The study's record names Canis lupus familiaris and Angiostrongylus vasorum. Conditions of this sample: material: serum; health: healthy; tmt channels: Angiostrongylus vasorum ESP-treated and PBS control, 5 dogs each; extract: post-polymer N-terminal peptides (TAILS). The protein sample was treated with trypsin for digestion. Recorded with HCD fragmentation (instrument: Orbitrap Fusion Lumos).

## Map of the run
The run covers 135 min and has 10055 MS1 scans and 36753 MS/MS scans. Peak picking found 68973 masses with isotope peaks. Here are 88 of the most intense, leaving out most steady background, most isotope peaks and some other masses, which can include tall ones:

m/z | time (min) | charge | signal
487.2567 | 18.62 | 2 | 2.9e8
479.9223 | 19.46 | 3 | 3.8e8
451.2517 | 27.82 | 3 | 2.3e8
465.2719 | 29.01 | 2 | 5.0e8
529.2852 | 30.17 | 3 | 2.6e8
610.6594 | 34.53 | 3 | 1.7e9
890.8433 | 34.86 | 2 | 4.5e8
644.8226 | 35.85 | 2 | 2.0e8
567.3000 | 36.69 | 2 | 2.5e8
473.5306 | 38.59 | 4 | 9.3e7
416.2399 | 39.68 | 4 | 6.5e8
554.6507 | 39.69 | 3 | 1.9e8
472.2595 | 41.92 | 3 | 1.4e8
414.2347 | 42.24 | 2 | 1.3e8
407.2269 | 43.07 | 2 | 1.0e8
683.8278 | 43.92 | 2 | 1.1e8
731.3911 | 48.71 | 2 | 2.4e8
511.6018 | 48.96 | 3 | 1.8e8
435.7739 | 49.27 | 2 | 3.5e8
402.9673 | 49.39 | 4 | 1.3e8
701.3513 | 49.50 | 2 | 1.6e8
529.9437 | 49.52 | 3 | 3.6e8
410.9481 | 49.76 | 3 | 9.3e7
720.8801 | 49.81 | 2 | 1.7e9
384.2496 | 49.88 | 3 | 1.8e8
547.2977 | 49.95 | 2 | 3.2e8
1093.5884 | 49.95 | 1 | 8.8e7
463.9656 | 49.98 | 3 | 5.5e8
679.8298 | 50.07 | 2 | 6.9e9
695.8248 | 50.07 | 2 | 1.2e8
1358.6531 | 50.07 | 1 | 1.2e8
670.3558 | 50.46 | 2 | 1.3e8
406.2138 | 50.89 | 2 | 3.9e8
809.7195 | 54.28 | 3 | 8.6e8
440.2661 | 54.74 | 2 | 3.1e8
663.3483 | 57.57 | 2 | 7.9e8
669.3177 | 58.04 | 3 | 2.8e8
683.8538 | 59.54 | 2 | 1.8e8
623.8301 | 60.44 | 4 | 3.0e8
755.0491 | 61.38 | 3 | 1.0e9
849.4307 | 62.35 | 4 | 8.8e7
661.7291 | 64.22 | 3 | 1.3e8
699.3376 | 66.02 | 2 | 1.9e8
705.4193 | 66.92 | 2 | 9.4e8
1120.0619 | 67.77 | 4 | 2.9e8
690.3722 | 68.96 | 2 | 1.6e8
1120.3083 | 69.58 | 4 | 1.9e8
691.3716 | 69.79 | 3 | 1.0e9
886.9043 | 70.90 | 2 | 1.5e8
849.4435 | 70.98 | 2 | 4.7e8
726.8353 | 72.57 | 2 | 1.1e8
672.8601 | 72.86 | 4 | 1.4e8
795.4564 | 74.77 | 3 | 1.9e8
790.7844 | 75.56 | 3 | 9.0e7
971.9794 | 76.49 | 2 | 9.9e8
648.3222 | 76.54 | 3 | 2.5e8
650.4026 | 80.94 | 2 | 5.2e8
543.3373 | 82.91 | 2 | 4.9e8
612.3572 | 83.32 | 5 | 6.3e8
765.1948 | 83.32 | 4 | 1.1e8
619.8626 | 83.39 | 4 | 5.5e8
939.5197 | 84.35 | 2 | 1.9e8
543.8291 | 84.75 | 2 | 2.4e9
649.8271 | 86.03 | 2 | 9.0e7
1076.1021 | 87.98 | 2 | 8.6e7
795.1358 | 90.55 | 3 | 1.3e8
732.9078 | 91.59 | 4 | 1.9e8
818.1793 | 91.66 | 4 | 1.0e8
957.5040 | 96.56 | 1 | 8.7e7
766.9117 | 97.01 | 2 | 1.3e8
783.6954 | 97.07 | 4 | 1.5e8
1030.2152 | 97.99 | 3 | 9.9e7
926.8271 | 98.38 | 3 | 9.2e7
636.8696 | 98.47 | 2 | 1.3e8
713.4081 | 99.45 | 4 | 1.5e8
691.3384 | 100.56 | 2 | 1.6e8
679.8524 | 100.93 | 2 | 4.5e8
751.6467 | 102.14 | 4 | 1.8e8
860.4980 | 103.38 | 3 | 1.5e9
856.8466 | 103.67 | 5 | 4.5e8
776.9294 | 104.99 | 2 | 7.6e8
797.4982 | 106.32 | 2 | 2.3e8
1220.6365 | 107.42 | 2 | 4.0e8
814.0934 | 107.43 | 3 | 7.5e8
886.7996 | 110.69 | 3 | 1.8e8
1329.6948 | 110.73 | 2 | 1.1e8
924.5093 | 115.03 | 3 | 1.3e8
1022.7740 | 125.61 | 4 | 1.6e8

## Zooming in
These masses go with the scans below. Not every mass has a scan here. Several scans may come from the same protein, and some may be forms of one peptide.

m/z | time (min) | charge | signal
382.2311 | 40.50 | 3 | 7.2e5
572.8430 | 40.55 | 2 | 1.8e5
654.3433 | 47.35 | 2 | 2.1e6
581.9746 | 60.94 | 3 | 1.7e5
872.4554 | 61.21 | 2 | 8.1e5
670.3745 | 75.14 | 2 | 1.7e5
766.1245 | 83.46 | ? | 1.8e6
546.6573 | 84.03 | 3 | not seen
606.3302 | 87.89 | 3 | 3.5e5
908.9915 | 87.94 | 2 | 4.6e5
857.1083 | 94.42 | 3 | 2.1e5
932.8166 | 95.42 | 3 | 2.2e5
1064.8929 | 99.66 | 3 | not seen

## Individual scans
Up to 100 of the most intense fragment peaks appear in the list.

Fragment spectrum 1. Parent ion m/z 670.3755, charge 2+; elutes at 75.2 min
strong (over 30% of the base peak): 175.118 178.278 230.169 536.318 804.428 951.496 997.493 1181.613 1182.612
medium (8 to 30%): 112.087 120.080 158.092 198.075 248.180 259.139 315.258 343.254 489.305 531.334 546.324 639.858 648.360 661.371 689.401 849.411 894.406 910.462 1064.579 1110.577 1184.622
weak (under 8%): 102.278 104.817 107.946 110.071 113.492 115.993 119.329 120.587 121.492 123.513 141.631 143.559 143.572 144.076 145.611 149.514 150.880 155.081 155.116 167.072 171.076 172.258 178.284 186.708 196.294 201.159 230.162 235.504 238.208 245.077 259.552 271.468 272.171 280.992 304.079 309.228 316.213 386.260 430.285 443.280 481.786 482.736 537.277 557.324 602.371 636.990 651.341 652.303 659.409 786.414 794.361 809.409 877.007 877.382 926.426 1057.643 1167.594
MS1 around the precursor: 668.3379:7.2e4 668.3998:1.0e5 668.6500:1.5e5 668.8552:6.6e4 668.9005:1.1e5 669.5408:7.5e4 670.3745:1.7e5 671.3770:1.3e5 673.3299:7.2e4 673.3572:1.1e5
Top hit: [+229.1629]-LSTASDFITR [high, 99%]
From: Gelsolin (GSN, A0A8I3P0N3, Canis lupus)
Annotation: 112.087 [immonium R-NH3] | 120.080 [immonium F] | 158.092 [y1-NH3] | 175.118 [y1] | 230.169 [cleaved tag] | 259.139 [y2-NH3] | 315.258 [a1] | 343.254 [b1] | 430.285 [b2] | 531.334 [b3] | 536.318 [y4] | 602.371 [b4] | 651.341 [y5] | 661.371 [precursor-H2O^2+] | 689.401 [b5] | 786.414 [b6-H2O] | 804.428 [b6] | 809.409 [y7] | 910.462 [y8] | 951.496 [b7] | 997.493 [y9] | 1064.579 [b8]

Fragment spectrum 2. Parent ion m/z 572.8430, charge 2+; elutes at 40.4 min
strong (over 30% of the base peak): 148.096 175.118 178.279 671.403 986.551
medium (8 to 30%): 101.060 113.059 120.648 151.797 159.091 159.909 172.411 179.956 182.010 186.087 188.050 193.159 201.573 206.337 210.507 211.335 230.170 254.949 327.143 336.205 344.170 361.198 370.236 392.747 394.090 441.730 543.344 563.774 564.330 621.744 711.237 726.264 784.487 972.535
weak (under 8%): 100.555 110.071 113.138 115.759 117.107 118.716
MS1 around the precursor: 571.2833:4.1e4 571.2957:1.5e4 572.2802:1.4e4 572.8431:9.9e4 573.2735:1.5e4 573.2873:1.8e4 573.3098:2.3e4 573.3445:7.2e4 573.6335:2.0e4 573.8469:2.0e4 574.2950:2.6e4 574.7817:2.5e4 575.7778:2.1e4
Top hit: GQK[+229.1629]QIWR [fairly high, 90%]
From: Gelsolin (GSN, A0A8I3P0N3, Canis lupus)
Annotation: 159.091 [immonium W] | 175.118 [y1] | 186.087 [b2] | 230.170 [cleaved tag] | 336.205 [b4^2+] | 344.170 [y2-NH3] | 361.198 [y2] | 392.747 [b5^2+] | 543.344 [b3] | 564.330 [precursor-NH3^2+] | 671.403 [b4] | 784.487 [b5]

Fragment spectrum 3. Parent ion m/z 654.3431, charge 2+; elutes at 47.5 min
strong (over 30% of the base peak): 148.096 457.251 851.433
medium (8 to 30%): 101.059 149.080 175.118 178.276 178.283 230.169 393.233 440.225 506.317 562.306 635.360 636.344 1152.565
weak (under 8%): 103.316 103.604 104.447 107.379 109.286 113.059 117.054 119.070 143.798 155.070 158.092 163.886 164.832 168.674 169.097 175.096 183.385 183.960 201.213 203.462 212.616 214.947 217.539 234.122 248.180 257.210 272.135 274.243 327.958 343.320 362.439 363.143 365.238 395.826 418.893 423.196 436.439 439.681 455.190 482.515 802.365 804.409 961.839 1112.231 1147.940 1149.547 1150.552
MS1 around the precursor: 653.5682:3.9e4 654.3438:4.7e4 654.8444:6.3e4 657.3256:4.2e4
Top hit: [+229.1629]-YIETDPANR [fairly high, 95%]
From: Gelsolin (GSN, A0A8I3P0N3, Canis lupus)
Annotation: 158.092 [y1-NH3] | 169.097 [internal-PA] | 175.118 [y1] | 230.169 [cleaved tag] | 272.135 [y2-NH3] | 365.238 [a1] | 393.233 [b1] | 440.225 [y4-NH3] | 457.251 [y4] | 506.317 [b2] | 635.360 [b3] | 802.365 [y7] | 851.433 [b5]

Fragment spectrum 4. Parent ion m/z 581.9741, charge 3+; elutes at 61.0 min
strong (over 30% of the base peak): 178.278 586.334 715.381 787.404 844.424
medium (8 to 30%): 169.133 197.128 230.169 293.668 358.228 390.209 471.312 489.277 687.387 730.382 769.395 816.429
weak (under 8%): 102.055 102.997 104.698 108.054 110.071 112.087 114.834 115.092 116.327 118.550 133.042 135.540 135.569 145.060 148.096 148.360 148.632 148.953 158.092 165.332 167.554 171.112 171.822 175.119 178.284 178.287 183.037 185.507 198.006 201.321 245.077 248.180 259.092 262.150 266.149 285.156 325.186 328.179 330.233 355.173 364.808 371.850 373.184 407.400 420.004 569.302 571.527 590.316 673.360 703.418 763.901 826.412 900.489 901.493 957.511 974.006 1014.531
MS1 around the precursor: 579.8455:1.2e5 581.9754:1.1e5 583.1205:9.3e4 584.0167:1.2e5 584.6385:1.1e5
Top hit: [+229.1629]-QLDEELGGSPVQSR [high, 99%]
From: Gelsolin (GSN, A0A8I3P0N3, Canis lupus)
Annotation: 102.055 [immonium E] | 112.087 [immonium R-NH3] | 145.060 [internal-GS] | 158.092 [y1-NH3] | 169.133 [internal-PV-CO] | 171.112 [internal-LG] | 175.119 [y1] | 197.128 [internal-PV] | 230.169 [cleaved tag] | 245.077 [internal-DE] | 259.092 [internal-EE] | 262.150 [y2] | 285.156 [y5-NH3^2+] | 293.668 [y5^2+] | 325.186 [internal-PVQ] | 328.179 [y6-H2O^2+] | 330.233 [a1] | 358.228 [b1] | 373.184 [y3-NH3] | 390.209 [y3] | 471.312 [b2] | 489.277 [y4] | 569.302 [y5-NH3] | 586.334 [b3] | 673.360 [y6] | 687.387 [a4] | 715.381 [b4] | 730.382 [y7] | 769.395 [y8-H2O] | 787.404 [y8] | 816.429 [a5] | 826.412 [b5-H2O] | 844.424 [b5] | 900.489 [y9] | 901.493 [y9 isotope] | 957.511 [b6] | 1014.531 [b7]

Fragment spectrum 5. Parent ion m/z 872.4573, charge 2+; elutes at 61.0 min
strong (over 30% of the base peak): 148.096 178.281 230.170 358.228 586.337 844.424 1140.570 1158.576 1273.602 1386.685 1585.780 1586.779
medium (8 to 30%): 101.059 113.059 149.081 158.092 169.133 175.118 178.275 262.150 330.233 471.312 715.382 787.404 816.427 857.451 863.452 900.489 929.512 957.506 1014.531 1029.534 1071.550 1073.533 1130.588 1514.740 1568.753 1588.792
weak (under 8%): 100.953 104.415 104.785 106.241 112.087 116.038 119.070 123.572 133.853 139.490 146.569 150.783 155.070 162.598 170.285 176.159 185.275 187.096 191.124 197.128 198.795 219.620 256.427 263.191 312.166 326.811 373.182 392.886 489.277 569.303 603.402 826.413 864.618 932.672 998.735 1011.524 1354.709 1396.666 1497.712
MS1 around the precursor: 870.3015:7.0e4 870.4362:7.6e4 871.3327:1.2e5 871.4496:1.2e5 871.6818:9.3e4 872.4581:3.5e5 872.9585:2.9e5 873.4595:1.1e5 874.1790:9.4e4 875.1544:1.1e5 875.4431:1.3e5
The same neutral mass as scan 4, at another charge and at about the same time. Recurring here: scan 4's b5, b6, b7, y1, y2, y4, y8 and y9.
Top hit: [+229.1629]-QLDEELGGSPVQSR [high, 99%]
From: Gelsolin (GSN, A0A8I3P0N3, Canis lupus)
Annotation: 112.087 [immonium R-NH3] | 158.092 [y1-NH3] | 169.133 [internal-PV-CO] | 175.118 [y1] | 197.128 [internal-PV] | 230.170 [cleaved tag] | 262.150 [y2] | 330.233 [a1] | 358.228 [b1] | 373.182 [y3-NH3] | 471.312 [b2] | 489.277 [y4] | 586.337 [b3] | 715.382 [b4] | 787.404 [y8] | 816.427 [a5] | 826.413 [b5-H2O] | 844.424 [b5] | 863.452 [precursor-H2O^2+] | 900.489 [y9] | 929.512 [a6] | 957.506 [b6] | 1011.524 [y10-H2O] | 1014.531 [b7] | 1029.534 [y10] | 1071.550 [b8] | 1130.588 [a9] | 1140.570 [b9-H2O] | 1158.576 [b9] | 1273.602 [y12] | 1354.709 [b11] | 1386.685 [y13]

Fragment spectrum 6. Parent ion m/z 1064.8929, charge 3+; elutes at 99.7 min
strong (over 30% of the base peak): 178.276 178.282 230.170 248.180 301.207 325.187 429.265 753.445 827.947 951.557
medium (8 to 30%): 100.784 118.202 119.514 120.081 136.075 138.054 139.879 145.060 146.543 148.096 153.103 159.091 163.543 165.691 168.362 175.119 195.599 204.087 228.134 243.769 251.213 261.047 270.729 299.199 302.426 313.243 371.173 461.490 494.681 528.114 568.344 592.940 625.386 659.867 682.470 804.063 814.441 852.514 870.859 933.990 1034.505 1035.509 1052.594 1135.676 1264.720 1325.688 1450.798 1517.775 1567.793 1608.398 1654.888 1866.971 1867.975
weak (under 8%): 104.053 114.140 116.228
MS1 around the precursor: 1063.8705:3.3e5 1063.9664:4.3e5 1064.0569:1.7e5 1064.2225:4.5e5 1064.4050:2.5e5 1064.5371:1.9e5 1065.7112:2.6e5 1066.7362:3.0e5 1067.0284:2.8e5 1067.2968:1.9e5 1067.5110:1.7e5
Top hit: [+229.1629]-AQPVQVAEGSEPDGFWEALGGK[+229.1629]AAYR with an M+1 precursor [high, 99%]
From: Gelsolin (GSN, A0A8I3P0N3, Canis lupus)
Annotation: 120.081 [immonium F] | 136.075 [immonium Y] | 159.091 [immonium W] | 175.119 [y1] | 228.134 [internal-LGG] | 230.170 [cleaved tag] | 301.207 [b1] | 325.187 [internal-QPV] | 429.265 [b2] | 568.344 [y9^2+] | 625.386 [b4] | 753.445 [b5] | 827.947 [y13^2+] | 852.514 [b6] | 933.990 [y15^2+] | 951.557 [y7] | 1052.594 [b8] | 1135.676 [y9] | 1264.720 [y10] | 1325.688 [b11] | 1450.798 [y11] | 1654.888 [y13] | 1866.971 [y15] | 1867.975 [y15 isotope]

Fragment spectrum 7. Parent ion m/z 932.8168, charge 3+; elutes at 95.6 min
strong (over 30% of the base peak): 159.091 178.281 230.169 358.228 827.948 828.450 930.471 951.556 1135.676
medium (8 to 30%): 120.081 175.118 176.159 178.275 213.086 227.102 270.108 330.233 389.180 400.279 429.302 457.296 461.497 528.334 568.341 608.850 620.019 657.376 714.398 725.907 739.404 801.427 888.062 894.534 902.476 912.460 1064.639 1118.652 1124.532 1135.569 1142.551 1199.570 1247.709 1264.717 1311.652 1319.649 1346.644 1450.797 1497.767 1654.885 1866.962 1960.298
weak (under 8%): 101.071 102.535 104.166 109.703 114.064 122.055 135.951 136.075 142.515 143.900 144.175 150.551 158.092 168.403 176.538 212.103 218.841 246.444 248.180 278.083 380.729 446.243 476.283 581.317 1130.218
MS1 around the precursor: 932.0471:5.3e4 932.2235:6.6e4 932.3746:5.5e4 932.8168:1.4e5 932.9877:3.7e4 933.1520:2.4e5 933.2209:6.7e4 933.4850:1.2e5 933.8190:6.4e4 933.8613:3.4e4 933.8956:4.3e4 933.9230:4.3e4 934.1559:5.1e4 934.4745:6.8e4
Top hit: [+229.1629]-QVAEGSEPDGFWEALGGK[+229.1629]AAYR [high, 99%]
From: Gelsolin (GSN, A0A8I3P0N3, Canis lupus)
Annotation: 101.071 [immonium Q] | 120.081 [immonium F] | 136.075 [immonium Y] | 158.092 [y1-NH3] | 159.091 [immonium W] | 175.118 [y1] | 213.086 [internal-PD] | 227.102 [internal-EP] | 230.169 [cleaved tag] | 270.108 [internal-PDG] | 330.233 [a1] | 358.228 [b1] | 429.302 [a2] | 457.296 [b2] | 476.283 [y7^2+] | 528.334 [b3] | 568.341 [y9^2+] | 657.376 [b4] | 714.398 [b5] | 725.907 [y11^2+] | 801.427 [b6] | 827.948 [y13^2+] | 828.450 [y13^2+ isotope] | 894.534 [y6] | 902.476 [a7] | 912.460 [b7-H2O] | 930.471 [b7] | 951.556 [y7] | 1064.639 [y8] | 1118.652 [y9-NH3] | 1124.532 [b9-H2O] | 1135.676 [y9] | 1142.551 [b9] | 1199.570 [b10] | 1264.717 [y10] | 1311.652 [b21^2+] | 1346.644 [b11] | 1450.797 [y11] | 1654.885 [y13] | 1866.962 [y15]

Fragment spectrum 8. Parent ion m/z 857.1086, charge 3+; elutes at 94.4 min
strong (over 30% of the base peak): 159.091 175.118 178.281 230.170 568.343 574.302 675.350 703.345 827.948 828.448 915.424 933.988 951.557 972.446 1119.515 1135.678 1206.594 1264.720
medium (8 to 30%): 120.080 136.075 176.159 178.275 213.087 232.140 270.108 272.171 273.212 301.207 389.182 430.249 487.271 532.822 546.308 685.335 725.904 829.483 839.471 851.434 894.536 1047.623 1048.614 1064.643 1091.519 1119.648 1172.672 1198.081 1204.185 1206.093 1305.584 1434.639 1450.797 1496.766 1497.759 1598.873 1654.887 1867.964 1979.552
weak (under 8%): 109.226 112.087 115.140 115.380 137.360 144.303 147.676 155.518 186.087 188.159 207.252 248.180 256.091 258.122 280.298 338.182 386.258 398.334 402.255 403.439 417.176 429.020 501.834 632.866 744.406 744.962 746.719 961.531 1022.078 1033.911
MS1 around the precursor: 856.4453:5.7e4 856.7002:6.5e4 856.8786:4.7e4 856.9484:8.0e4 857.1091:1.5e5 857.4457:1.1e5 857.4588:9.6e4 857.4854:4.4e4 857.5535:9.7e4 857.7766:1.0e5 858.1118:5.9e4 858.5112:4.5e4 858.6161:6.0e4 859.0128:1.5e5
Relative to scan 7, the neutral mass is about 227.12 Da lighter. The peaks in common include that scan's y8, y9, y9^2+, y10, y11, y11^2+, y13 and y13^2+. Moved by the same mass: that scan's b3 to 301.207 (b1 here), b4 to 430.249 (b2 here), b5 to 487.271 (b3 here), b6 to 574.302 (b4 here), b7 to 703.345 (b5 here).
Top hit: [+229.1629]-AEGSEPDGFWEALGGK[+229.1629]AAYR [high, 99%]
From: Gelsolin (GSN, A0A8I3P0N3, Canis lupus)
Annotation: 112.087 [immonium R-NH3] | 120.080 [immonium F] | 136.075 [immonium Y] | 159.091 [immonium W] | 175.118 [y1] | 213.087 [internal-PD] | 230.170 [cleaved tag] | 270.108 [internal-PDG] | 273.212 [a1] | 301.207 [b1] | 338.182 [y2] | 402.255 [a2] | 417.176 [internal-PDGF] | 430.249 [b2] | 487.271 [b3] | 532.822 [y8^2+] | 546.308 [a4] | 568.343 [y9^2+] | 574.302 [b4] | 632.866 [y10^2+] | 675.350 [a5] | 685.335 [b5-H2O] | 703.345 [b5] | 725.904 [y11^2+] | 827.948 [y13^2+] | 828.448 [y13^2+ isotope] | 851.434 [precursor-NH3^3+] | 894.536 [y6] | 915.424 [b7] | 933.988 [y15^2+] | 951.557 [y7] | 972.446 [b8] | 1047.623 [y8-NH3] | 1064.643 [y8] | 1091.519 [a9] | 1119.515 [b9] | 1135.678 [y9] | 1264.720 [y10] | 1305.584 [b10] | 1434.639 [b11] | 1450.797 [y11] | 1654.887 [y13]

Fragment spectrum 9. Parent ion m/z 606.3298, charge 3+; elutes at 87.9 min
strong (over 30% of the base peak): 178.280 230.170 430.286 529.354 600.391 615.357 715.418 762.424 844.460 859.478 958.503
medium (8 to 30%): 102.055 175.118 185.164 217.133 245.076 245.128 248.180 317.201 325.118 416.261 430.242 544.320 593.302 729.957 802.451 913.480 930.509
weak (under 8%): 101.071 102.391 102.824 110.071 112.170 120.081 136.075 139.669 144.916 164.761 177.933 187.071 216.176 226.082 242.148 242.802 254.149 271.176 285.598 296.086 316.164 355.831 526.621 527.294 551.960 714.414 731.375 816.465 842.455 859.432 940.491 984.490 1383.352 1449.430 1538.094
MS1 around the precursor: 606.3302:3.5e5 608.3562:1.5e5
Top hit: [+229.1629]-SLVADENPFAQGALR [high, 99%]
From: Gelsolin (GSN, A0A8I3P0N3, Canis lupus)
Annotation: 101.071 [immonium Q] | 102.055 [immonium E] | 120.081 [immonium F] | 175.118 [y1] | 187.071 [internal-AD] | 217.133 [internal-PF-CO] | 230.170 [cleaved tag] | 242.148 [internal-GAL] | 245.076 [internal-DE] | 245.128 [internal-PF] | 271.176 [y2-NH3] | 316.164 [internal-PFA] | 317.201 [b1] | 416.261 [y4] | 430.242 [y8^2+] | 430.286 [b2] | 527.294 [y5-NH3] | 529.354 [b3] | 544.320 [y5] | 600.391 [b4] | 615.357 [y6] | 715.418 [b5] | 762.424 [y7] | 816.465 [a6] | 842.455 [y8-NH3] | 844.460 [b6] | 859.478 [y8] | 930.509 [a7] | 940.491 [b7-H2O] | 958.503 [b7]

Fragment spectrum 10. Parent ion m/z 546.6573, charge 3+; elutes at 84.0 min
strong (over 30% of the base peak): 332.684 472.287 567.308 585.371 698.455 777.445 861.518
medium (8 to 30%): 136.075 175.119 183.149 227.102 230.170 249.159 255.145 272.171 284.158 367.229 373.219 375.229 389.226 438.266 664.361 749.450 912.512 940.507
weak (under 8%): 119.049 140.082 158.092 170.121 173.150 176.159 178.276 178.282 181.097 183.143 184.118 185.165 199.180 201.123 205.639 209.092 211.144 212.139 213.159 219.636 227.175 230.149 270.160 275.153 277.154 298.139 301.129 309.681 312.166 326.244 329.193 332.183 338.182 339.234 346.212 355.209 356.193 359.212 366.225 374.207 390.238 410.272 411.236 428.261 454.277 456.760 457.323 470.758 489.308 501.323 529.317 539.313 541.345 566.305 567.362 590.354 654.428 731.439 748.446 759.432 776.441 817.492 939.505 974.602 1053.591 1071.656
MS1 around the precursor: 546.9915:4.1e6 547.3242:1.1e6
Top hit: [+229.1629]-HAEPLYILVTPR [high, 99%]
From: Complement C3 (LOC484960, A0A8C0P4C6, Canis lupus)
Annotation: 136.075 [immonium Y] | 158.092 [y1-NH3] | 175.119 [y1] | 183.149 [internal-PL-CO] | 184.118 [b1^2+] | 185.165 [internal-LV-CO] | 199.180 [internal-IL-CO] | 201.123 [internal-VT] | 209.092 [internal-EP-H2O] | 211.144 [internal-PL] | 213.159 [internal-LV] | 219.636 [b2^2+] | 227.102 [internal-EP] | 227.175 [internal-IL] | 230.170 [cleaved tag] | 249.159 [internal-LY-CO] | 255.145 [y2-NH3] | 272.171 [y2] | 275.153 [b3-H2O^2+] | 277.154 [internal-LY] | 284.158 [b3^2+] | 298.139 [internal-AEP] | 326.244 [internal-ILV] | 332.684 [b4^2+] | 339.234 [a1] | 355.209 [y3-H2O] | 356.193 [y3-NH3] | 367.229 [b1] | 373.219 [y3] | 374.207 [internal-PLY] | 389.226 [b5^2+] | 390.238 [internal-LYI] | 410.272 [a2] | 438.266 [b2] | 454.277 [y4-H2O] | 470.758 [b6^2+] | 472.287 [y4] | 489.308 [internal-YILV] | 539.313 [a3] | 567.308 [b3] | 567.362 [y5-H2O] | 585.371 [y5] | 664.361 [b4] | 698.455 [y6] | 749.450 [a5] | 759.432 [b5-H2O] | 777.445 [b5] | 861.518 [y7] | 912.512 [a6] | 940.507 [b6] | 974.602 [y8] | 1053.591 [b7] | 1071.656 [y9]

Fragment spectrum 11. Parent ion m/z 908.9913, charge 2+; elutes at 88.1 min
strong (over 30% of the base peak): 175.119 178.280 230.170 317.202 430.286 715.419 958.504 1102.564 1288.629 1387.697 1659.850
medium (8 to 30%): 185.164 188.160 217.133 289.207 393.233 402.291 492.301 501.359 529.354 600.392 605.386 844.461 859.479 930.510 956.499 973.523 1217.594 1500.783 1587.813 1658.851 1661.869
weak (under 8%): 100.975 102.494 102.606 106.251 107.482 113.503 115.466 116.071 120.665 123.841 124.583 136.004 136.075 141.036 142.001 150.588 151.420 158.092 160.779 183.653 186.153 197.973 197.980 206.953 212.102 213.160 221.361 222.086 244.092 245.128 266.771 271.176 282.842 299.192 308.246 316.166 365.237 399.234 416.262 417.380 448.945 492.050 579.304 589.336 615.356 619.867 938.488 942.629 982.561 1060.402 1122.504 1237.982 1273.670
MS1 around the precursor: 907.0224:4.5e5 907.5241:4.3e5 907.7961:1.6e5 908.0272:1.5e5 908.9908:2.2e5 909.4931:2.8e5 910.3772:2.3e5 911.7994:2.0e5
Same neutral mass as scan 9, in a different charge state and at about the same time. Recurring here: that scan's b4, b5, b6, b7, y1, y4, y6 and y8.
Top hit: [+229.1629]-SLVADENPFAQGALR [high, 99%]
From: Gelsolin (GSN, A0A8I3P0N3, Canis lupus)
Annotation: 158.092 [y1-NH3] | 175.119 [y1] | 185.164 [internal-LV-CO] | 212.102 [internal-NP] | 213.160 [internal-LV] | 217.133 [internal-PF-CO] | 230.170 [cleaved tag] | 244.092 [internal-EN] | 245.128 [internal-PF] | 271.176 [y2-NH3] | 289.207 [a1] | 316.166 [internal-PFA] | 317.202 [b1] | 399.234 [y4-NH3] | 402.291 [a2] | 416.262 [y4] | 430.286 [b2] | 501.359 [a3] | 529.354 [b3] | 600.392 [b4] | 615.356 [y6] | 715.419 [b5] | 844.461 [b6] | 859.479 [y8] | 930.510 [a7] | 956.499 [y9-NH3] | 958.504 [b7] | 973.523 [y9] | 1102.564 [y10] | 1217.594 [y11] | 1273.670 [b10] | 1288.629 [y12] | 1387.697 [y13] | 1500.783 [y14]

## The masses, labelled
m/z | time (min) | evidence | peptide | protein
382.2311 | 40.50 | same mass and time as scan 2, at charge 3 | GQK[+229.1629]QIWR | GSN
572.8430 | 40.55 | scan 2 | GQK[+229.1629]QIWR | GSN
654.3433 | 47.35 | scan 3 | [+229.1629]-YIETDPANR | GSN
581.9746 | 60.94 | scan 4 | [+229.1629]-QLDEELGGSPVQSR | GSN
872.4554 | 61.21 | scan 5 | [+229.1629]-QLDEELGGSPVQSR | GSN
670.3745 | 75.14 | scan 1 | [+229.1629]-LSTASDFITR | GSN
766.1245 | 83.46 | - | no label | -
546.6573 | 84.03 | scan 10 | [+229.1629]-HAEPLYILVTPR | Complement C3 (A0A8C0P4C6)
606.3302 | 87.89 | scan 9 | [+229.1629]-SLVADENPFAQGALR | GSN
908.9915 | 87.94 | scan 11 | [+229.1629]-SLVADENPFAQGALR | GSN
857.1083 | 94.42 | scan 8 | [+229.1629]-AEGSEPDGFWEALGGK[+229.1629]AAYR | GSN
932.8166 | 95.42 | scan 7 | [+229.1629]-QVAEGSEPDGFWEALGGK[+229.1629]AAYR | GSN
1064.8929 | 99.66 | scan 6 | [+229.1629]-AQPVQVAEGSEPDGFWEALGGK[+229.1629]AAYR with an M+1 precursor | GSN

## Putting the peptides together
- Scans 1, 2, 3, 4, 5, 6, 7, 8, 9 and 11: 8 peptides of Gelsolin (GSN, A0A8I3P0N3, Canis lupus). These scans cover residues 402-416, 448-457, 534-540, 601-614, 716-741 and 819-827 of its 871 residues.